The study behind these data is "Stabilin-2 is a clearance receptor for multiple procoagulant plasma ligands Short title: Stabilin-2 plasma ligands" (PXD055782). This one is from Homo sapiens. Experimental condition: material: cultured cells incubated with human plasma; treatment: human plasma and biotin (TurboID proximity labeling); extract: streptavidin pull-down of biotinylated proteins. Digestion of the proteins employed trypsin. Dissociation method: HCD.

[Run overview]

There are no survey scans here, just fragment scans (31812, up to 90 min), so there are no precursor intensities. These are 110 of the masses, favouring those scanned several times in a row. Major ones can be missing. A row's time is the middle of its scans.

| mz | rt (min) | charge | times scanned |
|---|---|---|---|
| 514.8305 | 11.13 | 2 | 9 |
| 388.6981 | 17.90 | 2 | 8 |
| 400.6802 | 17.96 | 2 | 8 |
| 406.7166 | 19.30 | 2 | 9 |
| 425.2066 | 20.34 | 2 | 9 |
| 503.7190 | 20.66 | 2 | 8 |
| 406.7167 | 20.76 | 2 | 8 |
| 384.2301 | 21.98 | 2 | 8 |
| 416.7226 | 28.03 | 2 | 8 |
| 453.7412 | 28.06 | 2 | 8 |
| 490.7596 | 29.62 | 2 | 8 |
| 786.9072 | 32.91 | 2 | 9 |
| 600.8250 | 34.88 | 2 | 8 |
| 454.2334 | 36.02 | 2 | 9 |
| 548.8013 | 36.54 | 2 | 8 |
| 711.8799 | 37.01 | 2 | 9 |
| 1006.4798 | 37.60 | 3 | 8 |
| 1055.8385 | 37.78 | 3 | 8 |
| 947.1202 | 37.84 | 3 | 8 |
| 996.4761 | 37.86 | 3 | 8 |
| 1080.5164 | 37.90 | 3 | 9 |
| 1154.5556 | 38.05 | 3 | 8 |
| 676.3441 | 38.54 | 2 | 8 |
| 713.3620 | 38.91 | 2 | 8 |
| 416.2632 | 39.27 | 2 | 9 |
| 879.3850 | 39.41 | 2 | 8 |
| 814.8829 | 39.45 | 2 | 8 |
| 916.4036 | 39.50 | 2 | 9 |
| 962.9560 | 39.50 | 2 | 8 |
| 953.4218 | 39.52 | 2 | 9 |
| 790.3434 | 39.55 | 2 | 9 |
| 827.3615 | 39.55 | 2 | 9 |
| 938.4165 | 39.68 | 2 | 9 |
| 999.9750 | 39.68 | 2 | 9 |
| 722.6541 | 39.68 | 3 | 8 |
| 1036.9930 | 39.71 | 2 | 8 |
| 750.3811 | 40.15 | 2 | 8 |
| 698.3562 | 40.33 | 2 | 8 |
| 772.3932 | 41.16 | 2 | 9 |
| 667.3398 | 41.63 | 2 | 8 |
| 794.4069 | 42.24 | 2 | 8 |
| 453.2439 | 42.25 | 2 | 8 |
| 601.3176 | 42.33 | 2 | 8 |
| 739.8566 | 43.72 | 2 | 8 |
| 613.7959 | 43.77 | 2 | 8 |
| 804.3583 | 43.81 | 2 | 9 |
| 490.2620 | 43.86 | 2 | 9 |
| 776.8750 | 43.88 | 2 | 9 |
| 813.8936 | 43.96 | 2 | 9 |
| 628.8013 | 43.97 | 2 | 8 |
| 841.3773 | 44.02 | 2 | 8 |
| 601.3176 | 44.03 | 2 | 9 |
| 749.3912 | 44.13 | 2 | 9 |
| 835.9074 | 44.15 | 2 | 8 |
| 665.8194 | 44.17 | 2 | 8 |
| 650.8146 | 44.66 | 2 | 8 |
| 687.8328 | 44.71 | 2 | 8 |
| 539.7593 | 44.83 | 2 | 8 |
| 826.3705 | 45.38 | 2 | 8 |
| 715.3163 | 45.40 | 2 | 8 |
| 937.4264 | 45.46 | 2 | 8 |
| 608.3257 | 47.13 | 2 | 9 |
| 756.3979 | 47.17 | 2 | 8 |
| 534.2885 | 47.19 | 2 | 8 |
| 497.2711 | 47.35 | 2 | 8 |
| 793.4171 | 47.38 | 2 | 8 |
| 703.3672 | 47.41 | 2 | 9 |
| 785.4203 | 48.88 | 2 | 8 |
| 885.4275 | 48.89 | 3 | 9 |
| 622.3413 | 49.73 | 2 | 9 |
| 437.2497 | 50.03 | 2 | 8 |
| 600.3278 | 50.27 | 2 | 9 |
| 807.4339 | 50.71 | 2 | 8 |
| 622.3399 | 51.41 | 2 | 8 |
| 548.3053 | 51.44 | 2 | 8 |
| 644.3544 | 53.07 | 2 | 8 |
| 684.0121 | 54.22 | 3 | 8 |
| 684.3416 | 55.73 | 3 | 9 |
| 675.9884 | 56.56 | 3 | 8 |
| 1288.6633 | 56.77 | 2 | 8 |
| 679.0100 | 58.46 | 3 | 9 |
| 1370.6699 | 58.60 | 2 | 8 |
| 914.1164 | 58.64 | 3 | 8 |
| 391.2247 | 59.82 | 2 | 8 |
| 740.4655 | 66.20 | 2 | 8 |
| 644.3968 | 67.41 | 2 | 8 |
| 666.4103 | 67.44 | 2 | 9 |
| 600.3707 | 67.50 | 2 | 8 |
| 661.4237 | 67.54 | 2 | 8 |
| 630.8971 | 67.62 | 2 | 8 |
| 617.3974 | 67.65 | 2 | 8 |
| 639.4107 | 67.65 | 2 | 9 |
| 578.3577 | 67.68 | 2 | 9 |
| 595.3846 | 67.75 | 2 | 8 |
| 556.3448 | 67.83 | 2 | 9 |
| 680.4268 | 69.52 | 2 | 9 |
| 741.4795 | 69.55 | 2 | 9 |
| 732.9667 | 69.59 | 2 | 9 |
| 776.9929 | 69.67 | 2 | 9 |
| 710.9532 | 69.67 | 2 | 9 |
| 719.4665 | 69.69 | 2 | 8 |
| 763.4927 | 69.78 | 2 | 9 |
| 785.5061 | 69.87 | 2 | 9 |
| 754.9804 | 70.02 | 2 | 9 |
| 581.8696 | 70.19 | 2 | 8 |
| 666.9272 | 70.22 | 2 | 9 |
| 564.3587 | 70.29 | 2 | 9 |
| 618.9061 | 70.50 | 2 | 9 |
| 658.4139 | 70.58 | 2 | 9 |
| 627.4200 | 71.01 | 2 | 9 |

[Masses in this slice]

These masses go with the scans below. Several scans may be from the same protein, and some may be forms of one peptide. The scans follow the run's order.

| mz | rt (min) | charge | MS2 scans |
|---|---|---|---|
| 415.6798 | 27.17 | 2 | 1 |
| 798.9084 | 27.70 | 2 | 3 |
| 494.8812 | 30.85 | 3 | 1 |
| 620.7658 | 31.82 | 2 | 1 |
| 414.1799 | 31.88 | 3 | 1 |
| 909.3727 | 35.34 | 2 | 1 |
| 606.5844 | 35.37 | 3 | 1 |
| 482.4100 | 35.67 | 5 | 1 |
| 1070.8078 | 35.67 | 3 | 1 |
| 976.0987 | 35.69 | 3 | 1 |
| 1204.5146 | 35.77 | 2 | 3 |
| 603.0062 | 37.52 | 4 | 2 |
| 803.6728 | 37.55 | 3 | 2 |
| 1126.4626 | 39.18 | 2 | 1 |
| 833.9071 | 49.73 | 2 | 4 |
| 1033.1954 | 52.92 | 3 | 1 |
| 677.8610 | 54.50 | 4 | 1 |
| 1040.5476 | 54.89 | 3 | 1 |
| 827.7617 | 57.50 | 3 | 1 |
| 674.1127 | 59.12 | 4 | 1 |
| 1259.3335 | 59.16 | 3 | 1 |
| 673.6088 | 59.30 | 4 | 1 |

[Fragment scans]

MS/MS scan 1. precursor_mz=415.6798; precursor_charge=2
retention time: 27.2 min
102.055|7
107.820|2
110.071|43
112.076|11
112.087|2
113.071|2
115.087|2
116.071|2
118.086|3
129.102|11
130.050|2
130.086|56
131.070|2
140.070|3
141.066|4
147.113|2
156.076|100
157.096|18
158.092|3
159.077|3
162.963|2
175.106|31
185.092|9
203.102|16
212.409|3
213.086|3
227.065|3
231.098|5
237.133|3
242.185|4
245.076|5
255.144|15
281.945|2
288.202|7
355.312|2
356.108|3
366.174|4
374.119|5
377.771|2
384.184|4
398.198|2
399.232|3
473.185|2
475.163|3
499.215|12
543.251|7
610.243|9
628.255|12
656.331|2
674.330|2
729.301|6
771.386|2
Hits:
  TTEDEVH (99%)
Fragment assignments: {"102.055": "imm E", "110.071": "imm H", "156.076": "y1", "175.106": "a2", "185.092": "b2-H2O", "203.102": "b2", "213.086": "internal-TE-H2O", "227.065": "internal-ED-H2O", "231.098": "internal-TE", "237.133": "y2-H2O", "245.076": "internal-ED", "255.144": "y2", "356.108": "internal-EDE-H2O", "366.174": "y3-H2O", "374.119": "internal-EDE", "384.184": "y3", "473.185": "internal-EDEV", "475.163": "internal-TEDE", "499.215": "y4", "610.243": "y5-H2O", "628.255": "y5", "729.301": "y6"}

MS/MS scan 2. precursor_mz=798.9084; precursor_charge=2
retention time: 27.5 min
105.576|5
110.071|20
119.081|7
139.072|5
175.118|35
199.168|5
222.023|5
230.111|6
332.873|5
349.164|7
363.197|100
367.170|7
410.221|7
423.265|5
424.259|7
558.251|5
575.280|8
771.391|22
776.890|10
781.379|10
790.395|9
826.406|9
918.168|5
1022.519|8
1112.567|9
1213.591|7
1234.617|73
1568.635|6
Hits:
  TQHTTTRPVPDTSR (90%)
Fragment assignments: {"110.071": "imm H", "175.118": "y1", "230.111": "b2", "349.164": "b3-H2O", "363.197": "y3", "367.170": "b3", "558.251": "y5-NH3", "575.280": "y5", "771.391": "y7", "790.395": "precursor-NH3(2+)", "826.406": "b7", "1022.519": "b9", "1112.567": "y10-NH3", "1213.591": "y11-NH3", "1234.617": "b11"}

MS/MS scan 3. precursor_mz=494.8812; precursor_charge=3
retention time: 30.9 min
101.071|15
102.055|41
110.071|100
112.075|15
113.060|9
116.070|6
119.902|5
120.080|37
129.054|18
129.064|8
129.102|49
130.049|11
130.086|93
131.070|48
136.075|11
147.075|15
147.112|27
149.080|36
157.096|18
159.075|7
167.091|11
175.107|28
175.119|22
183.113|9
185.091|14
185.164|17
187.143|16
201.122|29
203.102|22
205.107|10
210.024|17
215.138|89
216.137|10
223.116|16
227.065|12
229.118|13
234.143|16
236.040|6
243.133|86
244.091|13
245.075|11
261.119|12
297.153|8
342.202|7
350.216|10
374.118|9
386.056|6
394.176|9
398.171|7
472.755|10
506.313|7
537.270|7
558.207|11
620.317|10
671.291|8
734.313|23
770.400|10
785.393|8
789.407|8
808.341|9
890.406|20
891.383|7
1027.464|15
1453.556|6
Hits:
  TTEDEVHIC[Carbamidomethyl]HNQ (98%)
Fragment assignments: {"101.071": "imm Q", "102.055": "imm E", "110.071": "imm H", "129.064": "y1-H2O", "130.049": "y1-NH3", "147.075": "y1", "175.107": "a2", "185.091": "b2-H2O", "203.102": "b2", "244.091": "y2-NH3", "261.119": "y2", "350.216": "internal-VHI", "374.118": "internal-EDE", "398.171": "y3", "558.207": "y4", "671.291": "y5", "808.341": "y6", "890.406": "y7-NH3"}

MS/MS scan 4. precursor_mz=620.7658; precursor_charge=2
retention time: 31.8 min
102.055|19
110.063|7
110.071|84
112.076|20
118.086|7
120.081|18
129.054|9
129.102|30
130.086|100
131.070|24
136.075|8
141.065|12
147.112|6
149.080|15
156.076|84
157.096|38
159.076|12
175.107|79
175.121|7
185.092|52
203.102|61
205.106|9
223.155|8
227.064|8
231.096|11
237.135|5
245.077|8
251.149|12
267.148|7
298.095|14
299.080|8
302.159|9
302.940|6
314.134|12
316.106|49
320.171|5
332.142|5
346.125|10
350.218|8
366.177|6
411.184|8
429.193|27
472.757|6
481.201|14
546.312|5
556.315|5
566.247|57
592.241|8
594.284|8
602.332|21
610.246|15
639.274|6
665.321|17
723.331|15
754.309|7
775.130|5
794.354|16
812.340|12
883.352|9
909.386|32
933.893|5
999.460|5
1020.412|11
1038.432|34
Relative to scan 3, the neutral mass is about 242.10 Da lighter. Shared peaks include scan 3's b2. Shifted by that mass: scan 3's y4 to 316.106 (y2 here), y5 to 429.193 (y3 here), y6 to 566.247 (y4 here).
Hits:
  TTEDEVHIC[Carbamidomethyl]H (99%)
Fragment assignments: {"102.055": "imm E", "110.071": "imm H", "156.076": "y1", "175.107": "a2", "185.092": "b2-H2O", "203.102": "b2", "223.155": "internal-HI-CO", "227.064": "internal-ED-H2O", "231.096": "internal-TE", "237.135": "internal-VH", "245.077": "internal-ED", "251.149": "internal-HI", "298.095": "y2-H2O", "314.134": "b3-H2O", "316.106": "y2", "332.142": "b3", "346.125": "internal-TED", "350.218": "internal-VHI", "366.177": "internal-EVH", "429.193": "y3", "481.201": "internal-DEVH", "566.247": "y4", "665.321": "y5", "794.354": "y6", "812.340": "b7", "909.386": "y7", "1020.412": "y8-H2O", "1038.432": "y8"}

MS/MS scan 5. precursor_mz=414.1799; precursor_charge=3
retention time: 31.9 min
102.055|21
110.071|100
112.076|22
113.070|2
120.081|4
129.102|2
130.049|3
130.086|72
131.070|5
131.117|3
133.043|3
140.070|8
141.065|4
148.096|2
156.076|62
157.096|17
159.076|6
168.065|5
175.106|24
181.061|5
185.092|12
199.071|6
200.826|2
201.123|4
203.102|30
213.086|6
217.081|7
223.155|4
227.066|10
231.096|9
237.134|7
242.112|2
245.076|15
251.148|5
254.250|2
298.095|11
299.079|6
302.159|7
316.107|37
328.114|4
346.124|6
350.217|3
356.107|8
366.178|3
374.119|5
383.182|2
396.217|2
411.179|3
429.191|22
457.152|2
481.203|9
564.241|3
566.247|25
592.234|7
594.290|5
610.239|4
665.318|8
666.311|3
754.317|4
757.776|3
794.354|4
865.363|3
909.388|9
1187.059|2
The same neutral mass as scan 4, in a different charge state and at about the same time. The peaks in common include that scan's b2, y1, y2, y3, y4, y5, y6 and y7.
Hits:
  TTEDEVHIC[Carbamidomethyl]H (99%)
Fragment assignments: {"102.055": "imm E", "110.071": "imm H", "133.043": "imm C(cam)", "156.076": "y1", "175.106": "a2", "185.092": "b2-H2O", "203.102": "b2", "213.086": "internal-TE-H2O", "217.081": "internal-ED-CO", "223.155": "internal-HI-CO", "227.066": "internal-ED-H2O", "231.096": "internal-TE", "237.134": "internal-VH", "245.076": "internal-ED", "251.148": "internal-HI", "298.095": "y2-H2O", "316.107": "y2", "328.114": "internal-TED-H2O", "346.124": "internal-TED", "350.217": "internal-VHI", "356.107": "internal-EDE-H2O", "366.178": "internal-EVH", "374.119": "internal-EDE", "411.179": "y3-H2O", "429.191": "y3", "481.203": "internal-DEVH", "566.247": "y4", "665.318": "y5", "794.354": "y6", "909.388": "y7"}

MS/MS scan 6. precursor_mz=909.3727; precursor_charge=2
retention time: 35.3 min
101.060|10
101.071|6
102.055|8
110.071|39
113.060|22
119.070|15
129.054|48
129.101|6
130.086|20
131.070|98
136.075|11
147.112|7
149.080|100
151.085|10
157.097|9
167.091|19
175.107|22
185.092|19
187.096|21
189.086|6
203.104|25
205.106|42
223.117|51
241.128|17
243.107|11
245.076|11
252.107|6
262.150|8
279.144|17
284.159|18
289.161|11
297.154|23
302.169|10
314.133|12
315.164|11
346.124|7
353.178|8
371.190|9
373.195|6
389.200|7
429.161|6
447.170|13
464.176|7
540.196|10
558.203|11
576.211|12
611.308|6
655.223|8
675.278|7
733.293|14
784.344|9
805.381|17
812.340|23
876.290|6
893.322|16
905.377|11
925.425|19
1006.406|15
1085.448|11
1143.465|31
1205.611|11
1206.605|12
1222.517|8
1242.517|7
Against scan 3, this peptide measures about 335.11 Da heavier. Recurring here: that scan's b2. Moved by the same mass: that scan's y3 to 733.293 (y6 here), y4 to 893.322 (y7 here), y5 to 1006.406 (y8 here), y6 to 1143.465 (y9 here).
Hits:
  TTEDEVHIC[Carbamidomethyl]HNQDGY (99%)
Fragment assignments: {"101.071": "imm Q", "102.055": "imm E", "110.071": "imm H", "136.075": "imm Y", "175.107": "a2", "185.092": "b2-H2O", "203.104": "b2", "314.133": "b3-H2O", "346.124": "internal-TED", "429.161": "b4-H2O", "447.170": "b4", "464.176": "y4-H2O", "540.196": "internal-C[Carbamidomethyl]HNQ", "558.203": "b5-H2O", "576.211": "b5", "675.278": "b6", "733.293": "y6", "784.344": "a7", "812.340": "b7", "876.290": "y7-NH3", "893.322": "y7", "925.425": "b8", "1006.406": "y8", "1085.448": "b9", "1143.465": "y9", "1222.517": "b10", "1242.517": "y10"}

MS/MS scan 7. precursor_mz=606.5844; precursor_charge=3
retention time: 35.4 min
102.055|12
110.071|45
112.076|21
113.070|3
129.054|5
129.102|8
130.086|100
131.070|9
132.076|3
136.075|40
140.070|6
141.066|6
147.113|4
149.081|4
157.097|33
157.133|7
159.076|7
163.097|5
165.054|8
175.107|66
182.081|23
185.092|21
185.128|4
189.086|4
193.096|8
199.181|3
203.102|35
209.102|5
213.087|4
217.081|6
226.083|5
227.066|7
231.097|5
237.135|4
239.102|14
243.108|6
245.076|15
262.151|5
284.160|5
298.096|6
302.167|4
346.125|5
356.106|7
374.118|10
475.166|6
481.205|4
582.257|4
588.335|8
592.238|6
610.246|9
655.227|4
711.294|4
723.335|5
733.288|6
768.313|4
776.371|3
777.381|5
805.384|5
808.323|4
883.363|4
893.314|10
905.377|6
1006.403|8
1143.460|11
Same neutral mass as scan 6, at another charge and at about the same time. Recurring here: that scan's b2, y6, y7, y8 and y9.
Hits:
  TTEDEVHIC[Carbamidomethyl]HNQDGY (99%)
Fragment assignments: {"102.055": "imm E", "110.071": "imm H", "136.075": "imm Y", "175.107": "a2", "182.081": "y1", "185.092": "b2-H2O", "203.102": "b2", "239.102": "y2", "346.125": "internal-TED", "356.106": "internal-EDE-H2O", "374.118": "internal-EDE", "475.166": "internal-TEDE", "481.205": "internal-DEVH", "733.288": "y6", "808.323": "y13(2+)", "893.314": "y7", "1006.403": "y8", "1143.460": "y9"}

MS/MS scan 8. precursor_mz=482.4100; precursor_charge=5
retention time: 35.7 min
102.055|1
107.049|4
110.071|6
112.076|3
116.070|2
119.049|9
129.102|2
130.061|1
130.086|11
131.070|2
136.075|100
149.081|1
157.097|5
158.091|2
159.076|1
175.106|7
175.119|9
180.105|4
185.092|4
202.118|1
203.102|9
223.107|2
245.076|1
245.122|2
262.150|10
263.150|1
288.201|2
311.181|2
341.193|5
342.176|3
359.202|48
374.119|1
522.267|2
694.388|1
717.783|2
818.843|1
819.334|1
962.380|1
Hits:
  TTEDEVHIC[Carbamidomethyl]HNQDGYSYPSR (90%)
Fragment assignments: {"102.055": "imm E", "110.071": "imm H", "136.075": "imm Y", "158.091": "y1-NH3", "175.106": "a2", "175.119": "y1", "180.105": "y3(2+)", "185.092": "b2-H2O", "203.102": "b2", "245.076": "internal-ED", "245.122": "y2-NH3", "262.150": "y2", "341.193": "y3-H2O", "342.176": "y3-NH3", "359.202": "y3", "374.119": "internal-EDE", "522.267": "y4"}

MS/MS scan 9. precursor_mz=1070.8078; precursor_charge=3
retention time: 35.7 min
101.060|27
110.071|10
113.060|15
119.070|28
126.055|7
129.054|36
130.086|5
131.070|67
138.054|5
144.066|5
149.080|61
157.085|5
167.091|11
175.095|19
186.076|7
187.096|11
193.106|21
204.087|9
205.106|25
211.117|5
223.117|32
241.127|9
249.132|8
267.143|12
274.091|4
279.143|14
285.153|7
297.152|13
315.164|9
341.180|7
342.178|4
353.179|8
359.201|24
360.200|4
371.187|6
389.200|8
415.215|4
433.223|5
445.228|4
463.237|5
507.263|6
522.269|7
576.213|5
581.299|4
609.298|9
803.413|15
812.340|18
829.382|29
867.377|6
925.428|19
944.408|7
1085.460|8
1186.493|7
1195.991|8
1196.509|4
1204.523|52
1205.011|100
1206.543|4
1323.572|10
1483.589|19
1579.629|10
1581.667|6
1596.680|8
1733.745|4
Hits:
  TTEDEVHIC[Carbamidomethyl]HNQDGYSYPSRQMVSLED (45%)
  none of these (55%)
Fragment assignments: {"110.071": "imm H", "576.213": "b5", "812.340": "b7", "925.428": "b8", "1085.460": "b9", "1186.493": "b20-H2O(2+)", "1204.523": "b10-H2O", "1579.629": "b13"}

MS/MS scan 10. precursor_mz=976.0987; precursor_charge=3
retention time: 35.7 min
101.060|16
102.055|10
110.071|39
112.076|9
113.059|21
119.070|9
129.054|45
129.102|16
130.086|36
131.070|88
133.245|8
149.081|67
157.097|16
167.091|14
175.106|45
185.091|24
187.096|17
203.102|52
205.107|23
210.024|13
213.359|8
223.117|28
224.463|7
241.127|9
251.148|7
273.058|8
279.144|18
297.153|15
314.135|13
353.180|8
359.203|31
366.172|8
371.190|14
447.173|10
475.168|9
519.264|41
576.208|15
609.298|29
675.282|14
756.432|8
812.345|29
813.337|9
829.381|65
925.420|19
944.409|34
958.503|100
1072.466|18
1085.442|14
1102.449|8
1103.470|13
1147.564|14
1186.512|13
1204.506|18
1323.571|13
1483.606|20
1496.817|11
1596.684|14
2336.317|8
Hits:
  VYQKTTEDEVHIC[Carbamidomethyl]HNQDGYSYPSR (90%)
Fragment assignments: {"102.055": "imm E", "110.071": "imm H", "359.203": "y3", "447.173": "internal-TTED", "475.168": "internal-TEDE", "609.298": "y5", "829.381": "y7", "944.409": "y8", "1072.466": "y9", "1103.470": "y18(2+)", "1186.512": "y10", "1204.506": "y20(2+)", "1323.571": "y11", "1483.606": "y12", "1596.684": "y13"}

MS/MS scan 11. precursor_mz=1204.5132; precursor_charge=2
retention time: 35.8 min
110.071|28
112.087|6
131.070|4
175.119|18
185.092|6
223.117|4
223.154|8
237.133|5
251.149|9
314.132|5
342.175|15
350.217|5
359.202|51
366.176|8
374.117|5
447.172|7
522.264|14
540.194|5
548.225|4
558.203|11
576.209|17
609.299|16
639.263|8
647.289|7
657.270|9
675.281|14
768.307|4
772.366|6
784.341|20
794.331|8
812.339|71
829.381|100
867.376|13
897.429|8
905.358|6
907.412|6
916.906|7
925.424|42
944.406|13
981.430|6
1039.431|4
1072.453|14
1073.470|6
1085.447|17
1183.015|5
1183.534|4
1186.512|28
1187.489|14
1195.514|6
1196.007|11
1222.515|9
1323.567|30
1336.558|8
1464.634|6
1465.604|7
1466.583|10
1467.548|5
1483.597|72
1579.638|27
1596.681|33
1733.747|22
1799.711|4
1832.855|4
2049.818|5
Same neutral mass as scan 8, at another charge and at about the same time. Recurring here: that scan's y1, y3 and y4.
Hits:
  TTEDEVHIC[Carbamidomethyl]HNQDGYSYPSR (99%)
Fragment assignments: {"110.071": "imm H", "112.087": "imm R-NH3", "175.119": "y1", "185.092": "b2-H2O", "223.154": "internal-HI-CO", "237.133": "internal-VH", "251.149": "internal-HI", "314.132": "b3-H2O", "342.175": "y3-NH3", "350.217": "internal-VHI", "359.202": "y3", "366.176": "internal-EVH", "374.117": "internal-EDE", "447.172": "b4", "522.264": "y4", "540.194": "internal-C[Carbamidomethyl]HNQ", "558.203": "b5-H2O", "576.209": "b5", "609.299": "y5", "647.289": "a6", "657.270": "b6-H2O", "675.281": "b6", "772.366": "y6", "784.341": "a7", "794.331": "b7-H2O", "812.339": "b7", "829.381": "y7", "867.376": "y14(2+)", "897.429": "a8", "907.412": "b8-H2O", "916.906": "y15(2+)", "925.424": "b8", "944.406": "y8", "981.430": "y16(2+)", "1072.453": "y9", "1085.447": "b9", "1186.512": "y10", "1195.514": "precursor-H2O(2+)", "1196.007": "precursor-NH3(2+)", "1222.515": "b10", "1323.567": "y11", "1336.558": "b11", "1464.634": "b12", "1465.604": "y12-H2O", "1466.583": "y12-NH3", "1483.597": "y12", "1579.638": "b13", "1596.681": "y13", "1733.747": "y14", "1799.711": "b15", "2049.818": "b17"}

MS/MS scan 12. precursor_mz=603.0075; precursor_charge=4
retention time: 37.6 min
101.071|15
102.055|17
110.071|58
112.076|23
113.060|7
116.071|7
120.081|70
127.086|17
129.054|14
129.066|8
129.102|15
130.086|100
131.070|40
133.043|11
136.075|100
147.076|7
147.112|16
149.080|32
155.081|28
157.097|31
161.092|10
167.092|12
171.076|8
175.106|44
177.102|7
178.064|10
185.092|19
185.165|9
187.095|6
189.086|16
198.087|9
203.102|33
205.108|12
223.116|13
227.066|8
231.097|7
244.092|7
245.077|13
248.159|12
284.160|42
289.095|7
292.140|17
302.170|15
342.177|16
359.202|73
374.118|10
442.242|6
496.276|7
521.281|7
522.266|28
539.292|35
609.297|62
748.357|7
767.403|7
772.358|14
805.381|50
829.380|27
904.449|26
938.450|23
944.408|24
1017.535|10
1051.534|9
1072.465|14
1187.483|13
Against scan 8, this peptide measures about 0.99 Da heavier. The peaks in common include scan 8's b2, y3 and y4.
Hits:
  TTEDEVHIC[Carbamidomethyl]HN[Deamidated]QDGYSYPSR (75%)
  TTEDEVHIC[Carbamidomethyl]HNQDGYSYPSR isolated at M+1 (5%)
  none of these (20%)
Deamidation and a 13C precursor both add about 1 Da.
Fragment assignments, assuming the first: {"101.071": "imm Q", "102.055": "imm E", "110.071": "imm H", "133.043": "imm C(cam)", "136.075": "imm Y", "175.106": "a2", "185.092": "b2-H2O", "203.102": "b2", "342.177": "y3-NH3", "359.202": "y3", "374.118": "internal-EDE", "522.266": "y4", "609.297": "y5", "772.358": "y6", "829.380": "y7", "944.408": "y8", "1072.465": "y9", "1187.483": "y10"}

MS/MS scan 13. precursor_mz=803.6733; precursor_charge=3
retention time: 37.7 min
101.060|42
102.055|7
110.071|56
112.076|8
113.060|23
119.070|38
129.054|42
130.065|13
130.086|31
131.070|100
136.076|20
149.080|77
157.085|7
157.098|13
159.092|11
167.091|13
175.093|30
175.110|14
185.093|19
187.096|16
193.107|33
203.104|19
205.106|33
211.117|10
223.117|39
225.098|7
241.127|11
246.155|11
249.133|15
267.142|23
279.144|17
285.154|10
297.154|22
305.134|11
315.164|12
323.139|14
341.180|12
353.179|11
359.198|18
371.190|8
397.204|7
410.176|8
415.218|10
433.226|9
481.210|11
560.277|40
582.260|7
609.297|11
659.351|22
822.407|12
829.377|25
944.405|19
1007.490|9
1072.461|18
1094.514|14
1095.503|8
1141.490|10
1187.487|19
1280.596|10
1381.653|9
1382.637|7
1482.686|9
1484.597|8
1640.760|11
Against scan 11, the neutral mass is about 0.99 Da heavier. The peaks in common include that scan's y3, y5, y7, y8 and y9. Moved by the same mass: that scan's y10 to 1187.487, y12 to 1484.597.
Hits:
  TTEDEVHIC[Carbamidomethyl]HN[Deamidated]QDGYSYPSR (90%)
Fragment assignments: {"102.055": "imm E", "110.071": "imm H", "136.076": "imm Y", "175.110": "a2", "185.093": "b2-H2O", "203.104": "b2", "359.198": "y3", "609.297": "y5", "829.377": "y7", "944.405": "y8", "1072.461": "y9", "1187.487": "y10", "1484.597": "y12"}

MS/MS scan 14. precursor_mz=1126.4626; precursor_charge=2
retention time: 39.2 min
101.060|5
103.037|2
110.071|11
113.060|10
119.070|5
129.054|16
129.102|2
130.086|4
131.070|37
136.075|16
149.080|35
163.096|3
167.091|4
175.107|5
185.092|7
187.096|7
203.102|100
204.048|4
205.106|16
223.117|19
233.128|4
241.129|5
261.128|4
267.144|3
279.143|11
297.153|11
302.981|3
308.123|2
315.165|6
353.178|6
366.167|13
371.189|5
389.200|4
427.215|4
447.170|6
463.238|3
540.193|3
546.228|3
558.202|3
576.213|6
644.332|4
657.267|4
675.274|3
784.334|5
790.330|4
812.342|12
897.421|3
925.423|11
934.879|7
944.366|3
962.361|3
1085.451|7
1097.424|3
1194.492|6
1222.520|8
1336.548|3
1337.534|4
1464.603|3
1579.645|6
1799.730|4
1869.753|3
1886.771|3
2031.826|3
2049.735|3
Relative to scan 11, this peptide measures about 156.10 Da lighter. Shared peaks include that scan's b7, b8, b9, b10, b11, b12, b13 and b15. Shifted by that mass: that scan's y4 to 366.167 (y3 here).
Hits:
  TTEDEVHIC[Carbamidomethyl]HNQDGYSYPS (99%)
Fragment assignments: {"110.071": "imm H", "136.075": "imm Y", "175.107": "a2", "185.092": "b2-H2O", "203.102": "b2", "308.123": "internal-GYS", "366.167": "y3", "447.170": "b4", "558.202": "b5-H2O", "576.213": "b5", "657.267": "b6-H2O", "675.274": "b6", "790.330": "b13(2+)", "812.342": "b7", "925.423": "b8", "934.879": "b16-H2O(2+)", "1085.451": "b9", "1222.520": "b10", "1336.548": "b11", "1464.603": "b12", "1579.645": "b13", "1799.730": "b15", "1869.753": "b16-NH3", "1886.771": "b16", "2031.826": "b17-H2O"}

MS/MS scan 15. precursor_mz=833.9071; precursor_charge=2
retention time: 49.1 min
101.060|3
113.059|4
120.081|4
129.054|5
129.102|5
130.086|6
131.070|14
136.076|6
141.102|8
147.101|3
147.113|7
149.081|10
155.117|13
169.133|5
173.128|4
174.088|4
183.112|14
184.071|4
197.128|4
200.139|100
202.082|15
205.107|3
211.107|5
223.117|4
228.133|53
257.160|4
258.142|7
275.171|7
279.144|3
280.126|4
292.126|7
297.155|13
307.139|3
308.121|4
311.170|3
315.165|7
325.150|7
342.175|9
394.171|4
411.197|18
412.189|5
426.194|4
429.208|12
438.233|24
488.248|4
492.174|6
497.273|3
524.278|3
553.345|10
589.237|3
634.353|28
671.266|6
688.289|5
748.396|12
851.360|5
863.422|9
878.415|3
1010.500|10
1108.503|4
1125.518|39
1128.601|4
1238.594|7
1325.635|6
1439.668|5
Hits:
  NINSIN[Deamidated]FDNPVYQK (99%)
Fragment assignments: {"120.081": "imm F", "129.102": "y1-H2O", "130.086": "y1-NH3", "136.076": "imm Y", "147.113": "y1", "169.133": "internal-PV-CO", "174.088": "internal-NS-CO", "184.071": "internal-NS-H2O", "197.128": "internal-PV", "200.139": "a2", "202.082": "internal-NS", "211.107": "b2-NH3", "228.133": "b2", "257.160": "y2-H2O", "258.142": "y2-NH3", "275.171": "y2", "292.126": "internal-YQ", "297.155": "internal-INS-H2O", "311.170": "internal-NPV", "315.165": "internal-INS", "325.150": "b3-NH3", "342.175": "b3", "411.197": "b4-H2O", "426.194": "internal-DNPV", "429.208": "b4", "438.233": "y3", "488.248": "internal-PVYQ", "492.174": "internal-N[Deamidated]FDN", "524.278": "b5-H2O", "634.353": "y5", "748.396": "y6", "863.422": "y7", "1010.500": "y8", "1125.518": "y9", "1238.594": "y10", "1325.635": "y11", "1439.668": "y12"}

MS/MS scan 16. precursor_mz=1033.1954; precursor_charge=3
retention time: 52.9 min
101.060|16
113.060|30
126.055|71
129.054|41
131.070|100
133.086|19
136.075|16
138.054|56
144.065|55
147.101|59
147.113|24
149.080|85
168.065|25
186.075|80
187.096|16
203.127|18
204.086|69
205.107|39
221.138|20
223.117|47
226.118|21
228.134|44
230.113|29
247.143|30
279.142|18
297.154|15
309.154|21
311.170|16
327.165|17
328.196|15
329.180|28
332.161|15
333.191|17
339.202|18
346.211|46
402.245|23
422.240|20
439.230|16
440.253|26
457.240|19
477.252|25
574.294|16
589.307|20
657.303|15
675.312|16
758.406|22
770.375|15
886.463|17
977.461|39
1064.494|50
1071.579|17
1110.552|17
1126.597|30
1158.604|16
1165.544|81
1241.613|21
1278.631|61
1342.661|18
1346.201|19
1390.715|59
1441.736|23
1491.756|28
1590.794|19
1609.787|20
Hits: not identified

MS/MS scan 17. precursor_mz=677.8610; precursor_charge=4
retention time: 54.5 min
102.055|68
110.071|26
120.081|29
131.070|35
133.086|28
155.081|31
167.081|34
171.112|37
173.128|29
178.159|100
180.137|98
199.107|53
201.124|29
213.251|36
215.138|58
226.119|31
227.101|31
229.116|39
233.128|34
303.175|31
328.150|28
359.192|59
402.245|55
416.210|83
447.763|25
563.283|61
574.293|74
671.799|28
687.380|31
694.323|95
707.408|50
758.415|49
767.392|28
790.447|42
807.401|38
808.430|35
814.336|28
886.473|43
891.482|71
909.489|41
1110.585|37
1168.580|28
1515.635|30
Hits:
  LPGATPGLTTVEIVTM[Oxidation]SHQALGDVAGR isolated at M+1 (80%)
  none of these (20%)
Fragment assignments: {"102.055": "imm E", "110.071": "imm H", "226.119": "internal-PGA", "303.175": "y3", "402.245": "y4", "574.293": "y6", "687.380": "y7", "707.408": "b8", "758.415": "y8", "790.447": "b9-H2O", "886.473": "y9"}

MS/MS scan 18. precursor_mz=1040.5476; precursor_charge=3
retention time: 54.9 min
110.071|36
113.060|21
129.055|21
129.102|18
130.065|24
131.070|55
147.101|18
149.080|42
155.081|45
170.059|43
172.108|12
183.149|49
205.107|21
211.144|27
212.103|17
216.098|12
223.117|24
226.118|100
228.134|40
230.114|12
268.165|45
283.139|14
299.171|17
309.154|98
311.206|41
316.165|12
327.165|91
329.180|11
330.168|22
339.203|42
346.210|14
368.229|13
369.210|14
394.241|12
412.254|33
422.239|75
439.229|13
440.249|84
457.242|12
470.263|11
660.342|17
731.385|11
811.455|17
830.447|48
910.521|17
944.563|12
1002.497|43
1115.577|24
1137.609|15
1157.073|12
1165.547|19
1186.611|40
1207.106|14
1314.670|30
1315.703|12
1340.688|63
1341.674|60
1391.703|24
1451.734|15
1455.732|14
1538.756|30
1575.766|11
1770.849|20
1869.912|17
Hits:
  LPGATPGLTTVEIVTMSHQALGDVAGRGNEK (99%)
Fragment assignments: {"110.071": "imm H", "129.102": "y1-H2O", "183.149": "a2", "211.144": "b2", "212.103": "internal-GAT-H2O", "226.118": "internal-PGA", "228.134": "internal-VAG", "230.114": "internal-GAT", "268.165": "b3", "311.206": "a4", "327.165": "internal-PGAT", "339.203": "b4", "369.210": "internal-TPGL", "412.254": "a5", "422.239": "b5-H2O", "440.249": "b5", "470.263": "internal-PGLTT", "660.342": "y6", "731.385": "y7", "830.447": "y8", "1002.497": "y10", "1115.577": "y11", "1137.609": "b12", "1186.611": "y12", "1207.106": "y23(2+)", "1314.670": "y13", "1340.688": "y26(2+)", "1451.734": "y14", "1538.756": "y15", "1770.849": "y17", "1869.912": "y18"}

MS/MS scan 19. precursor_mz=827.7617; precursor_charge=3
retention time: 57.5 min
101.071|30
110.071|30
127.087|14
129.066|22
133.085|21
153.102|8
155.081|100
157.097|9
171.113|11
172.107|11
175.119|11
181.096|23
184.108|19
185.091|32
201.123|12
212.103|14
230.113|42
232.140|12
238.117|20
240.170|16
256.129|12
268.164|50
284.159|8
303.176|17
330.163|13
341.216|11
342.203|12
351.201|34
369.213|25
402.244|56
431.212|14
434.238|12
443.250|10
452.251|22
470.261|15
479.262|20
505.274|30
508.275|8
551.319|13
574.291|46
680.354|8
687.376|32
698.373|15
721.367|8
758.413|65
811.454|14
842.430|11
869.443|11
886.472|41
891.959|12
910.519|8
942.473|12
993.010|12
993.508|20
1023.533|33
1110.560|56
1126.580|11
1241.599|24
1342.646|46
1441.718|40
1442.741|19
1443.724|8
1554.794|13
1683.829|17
Hits:
  GATPGLTTVEIVTMSHQALGDVAGR (99%)
Fragment assignments: {"101.071": "a2", "110.071": "imm H", "127.087": "internal-PG-CO", "129.066": "b2", "155.081": "internal-PG", "171.113": "internal-GL", "175.119": "y1", "201.123": "internal-TV", "212.103": "b3-H2O", "230.113": "b3", "232.140": "y2", "238.117": "internal-TPG-H2O", "256.129": "internal-TPG", "268.164": "internal-PGL", "303.176": "y3", "330.163": "internal-TVE", "342.203": "internal-VEI", "369.213": "internal-TPGL", "402.244": "y4", "431.212": "internal-TTVE", "443.250": "internal-TVEI", "470.261": "internal-PGLTT", "479.262": "b6-H2O", "574.291": "y6", "687.376": "y7", "721.367": "y14(2+)", "758.413": "y8", "842.430": "y16(2+)", "869.443": "y9-NH3", "886.472": "y9", "891.959": "y17(2+)", "942.473": "y18(2+)", "993.010": "y19(2+)", "993.508": "y19(2+)+i", "1023.533": "y10", "1110.560": "y11", "1126.580": "y22(2+)", "1241.599": "y12", "1342.646": "y13", "1441.718": "y14", "1554.794": "y15", "1683.829": "y16"}

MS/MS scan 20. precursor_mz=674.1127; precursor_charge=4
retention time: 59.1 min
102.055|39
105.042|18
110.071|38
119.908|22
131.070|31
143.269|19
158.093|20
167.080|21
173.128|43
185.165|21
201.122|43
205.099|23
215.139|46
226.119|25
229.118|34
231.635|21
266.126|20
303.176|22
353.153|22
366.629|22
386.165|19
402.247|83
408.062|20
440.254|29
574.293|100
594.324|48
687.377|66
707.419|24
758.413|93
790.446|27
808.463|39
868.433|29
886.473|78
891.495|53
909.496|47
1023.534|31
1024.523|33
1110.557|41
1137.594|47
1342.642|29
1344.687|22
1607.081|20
Hits:
  LPGATPGLTTVEIVTMSHQALGDVAGR isolated at M+2 (95%)
Fragment assignments: {"102.055": "imm E", "110.071": "imm H", "158.093": "y1-NH3", "173.128": "internal-TV-CO", "201.122": "internal-TV", "215.139": "internal-LT", "226.119": "internal-PGA", "229.118": "internal-VE", "266.126": "internal-HQ", "303.176": "y3", "353.153": "internal-SHQ", "402.247": "y4", "440.254": "b5", "574.293": "y6", "594.324": "b7", "687.377": "y7", "707.419": "b8", "758.413": "y8", "790.446": "b9-H2O", "808.463": "b9", "886.473": "y9", "891.495": "b10-H2O", "909.496": "b10", "1023.534": "y10", "1110.557": "y11", "1137.594": "b12", "1342.642": "y13"}

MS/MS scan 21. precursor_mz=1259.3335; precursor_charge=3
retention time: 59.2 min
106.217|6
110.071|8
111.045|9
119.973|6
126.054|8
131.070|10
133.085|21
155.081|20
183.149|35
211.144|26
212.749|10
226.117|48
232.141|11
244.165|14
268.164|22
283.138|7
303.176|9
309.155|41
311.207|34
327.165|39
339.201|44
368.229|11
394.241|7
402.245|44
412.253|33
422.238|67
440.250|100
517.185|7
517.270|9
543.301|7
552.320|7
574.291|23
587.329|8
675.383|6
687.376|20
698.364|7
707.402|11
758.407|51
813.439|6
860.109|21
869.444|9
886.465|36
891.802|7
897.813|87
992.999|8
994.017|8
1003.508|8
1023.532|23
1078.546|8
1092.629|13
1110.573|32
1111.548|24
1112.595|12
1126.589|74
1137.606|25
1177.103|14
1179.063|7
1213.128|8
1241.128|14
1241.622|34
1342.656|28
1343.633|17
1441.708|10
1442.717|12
Hits:
  LPGATPGLTTVEIVTMSHQALGDVAGRGNEKKPSSVR isolated at M+2 (35%)
  LPGATPGLTTVEIVTMSHQALGDVAGRGN[Deamidated]EKKPSSVR isolated at M+1 (15%)
  LPGATPGLTTVEIVTMSHQ[Deamidated]ALGDVAGRGNEKKPSSVR isolated at M+1 (10%)
  none of these (40%)
Deamidation and a 13C precursor both add about 1 Da.
Fragment assignments, assuming the first: {"110.071": "imm H", "183.149": "a2", "211.144": "b2", "226.117": "internal-PGA", "268.164": "b3", "311.207": "a4", "327.165": "internal-PGAT", "339.201": "b4", "412.253": "a5", "422.238": "b5-H2O", "440.250": "b5", "707.402": "b8", "994.017": "b20-H2O(2+)", "1137.606": "b12", "1213.128": "y23(2+)"}

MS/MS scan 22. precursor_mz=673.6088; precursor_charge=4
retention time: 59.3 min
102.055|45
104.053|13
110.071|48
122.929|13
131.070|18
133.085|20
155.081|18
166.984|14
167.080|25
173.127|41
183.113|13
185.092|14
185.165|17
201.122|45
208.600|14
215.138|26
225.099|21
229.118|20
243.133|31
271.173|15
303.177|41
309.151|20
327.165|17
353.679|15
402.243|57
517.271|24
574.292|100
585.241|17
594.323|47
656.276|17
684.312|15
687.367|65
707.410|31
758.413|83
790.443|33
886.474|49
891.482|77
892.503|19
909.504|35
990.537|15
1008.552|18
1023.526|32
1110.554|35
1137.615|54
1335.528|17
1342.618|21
Relative to scan 19, this peptide measures about 210.14 Da heavier. The peaks in common include scan 19's y3, y4, y6, y7, y8, y9, y10 and y11.
Hits:
  LPGATPGLTTVEIVTMSHQALGDVAGR (98%)
Fragment assignments: {"102.055": "imm E", "104.053": "imm M", "110.071": "imm H", "155.081": "internal-PG", "173.127": "internal-TV-CO", "183.113": "internal-TV-H2O", "201.122": "internal-TV", "215.138": "internal-LT", "225.099": "internal-SH", "229.118": "internal-VE", "243.133": "internal-EI", "303.177": "y3", "327.165": "internal-PGAT", "402.243": "y4", "517.271": "y5", "574.292": "y6", "594.323": "b7", "687.367": "y7", "707.410": "b8", "758.413": "y8", "790.443": "b9-H2O", "886.474": "y9", "891.482": "b10-H2O", "909.504": "b10", "1023.526": "y10", "1110.554": "y11", "1137.615": "b12"}

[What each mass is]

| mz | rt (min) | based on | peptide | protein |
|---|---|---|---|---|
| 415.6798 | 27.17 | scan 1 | TTEDEVH | LDLR |
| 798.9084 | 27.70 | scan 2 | TQHTTTRPVPDTSR | LDLR |
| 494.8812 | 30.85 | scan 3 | TTEDEVHIC[Carbamidomethyl]HNQ | LDLR |
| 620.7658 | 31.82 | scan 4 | TTEDEVHIC[Carbamidomethyl]H | LDLR |
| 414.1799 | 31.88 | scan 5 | TTEDEVHIC[Carbamidomethyl]H | LDLR |
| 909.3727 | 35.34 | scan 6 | TTEDEVHIC[Carbamidomethyl]HNQDGY | LDLR |
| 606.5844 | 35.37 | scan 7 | TTEDEVHIC[Carbamidomethyl]HNQDGY | LDLR |
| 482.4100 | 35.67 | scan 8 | TTEDEVHIC[Carbamidomethyl]HNQDGYSYPSR | LDLR |
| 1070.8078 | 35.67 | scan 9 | TTEDEVHIC[Carbamidomethyl]HNQDGYSYPSRQMVSLED (only a guess) | LDLR, if the peptide is right |
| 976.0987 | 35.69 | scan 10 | VYQKTTEDEVHIC[Carbamidomethyl]HNQDGYSYPSR | LDLR |
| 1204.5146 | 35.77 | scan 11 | TTEDEVHIC[Carbamidomethyl]HNQDGYSYPSR | LDLR |
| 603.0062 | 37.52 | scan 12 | TTEDEVHIC[Carbamidomethyl]HN[Deamidated]QDGYSYPSR (uncertain) | LDLR |
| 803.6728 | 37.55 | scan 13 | TTEDEVHIC[Carbamidomethyl]HN[Deamidated]QDGYSYPSR | LDLR |
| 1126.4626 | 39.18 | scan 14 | TTEDEVHIC[Carbamidomethyl]HNQDGYSYPS | LDLR |
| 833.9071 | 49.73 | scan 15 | NINSIN[Deamidated]FDNPVYQK | LDLR |
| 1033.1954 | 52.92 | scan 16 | unknown | - |
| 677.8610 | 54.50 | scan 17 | LPGATPGLTTVEIVTM[Oxidation]SHQALGDVAGR isolated at M+1 (uncertain) | LDLR, if the peptide is right |
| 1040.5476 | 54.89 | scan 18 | LPGATPGLTTVEIVTMSHQALGDVAGRGNEK | LDLR |
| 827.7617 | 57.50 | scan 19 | GATPGLTTVEIVTMSHQALGDVAGR | LDLR |
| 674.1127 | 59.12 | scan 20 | LPGATPGLTTVEIVTMSHQALGDVAGR isolated at M+2 | LDLR |
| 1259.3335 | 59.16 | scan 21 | LPGATPGLTTVEIVTMSHQALGDVAGRGNEKKPSSVR isolated at M+2 (only a guess) | LDLR, if the peptide is right |
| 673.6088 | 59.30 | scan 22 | LPGATPGLTTVEIVTMSHQALGDVAGR | LDLR |

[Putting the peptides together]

- Scans 1, 2, 3, 4, 5, 6, 7, 8, 10, 11, 12, 13, 14, 15, 18, 19, 20 and 22: 12 peptides of Low-density lipoprotein receptor (LDLR, P01130). These scans cover residues 738-782 and 817-850 of its 860 residues. Scans 9, 17 and 21 may belong here too.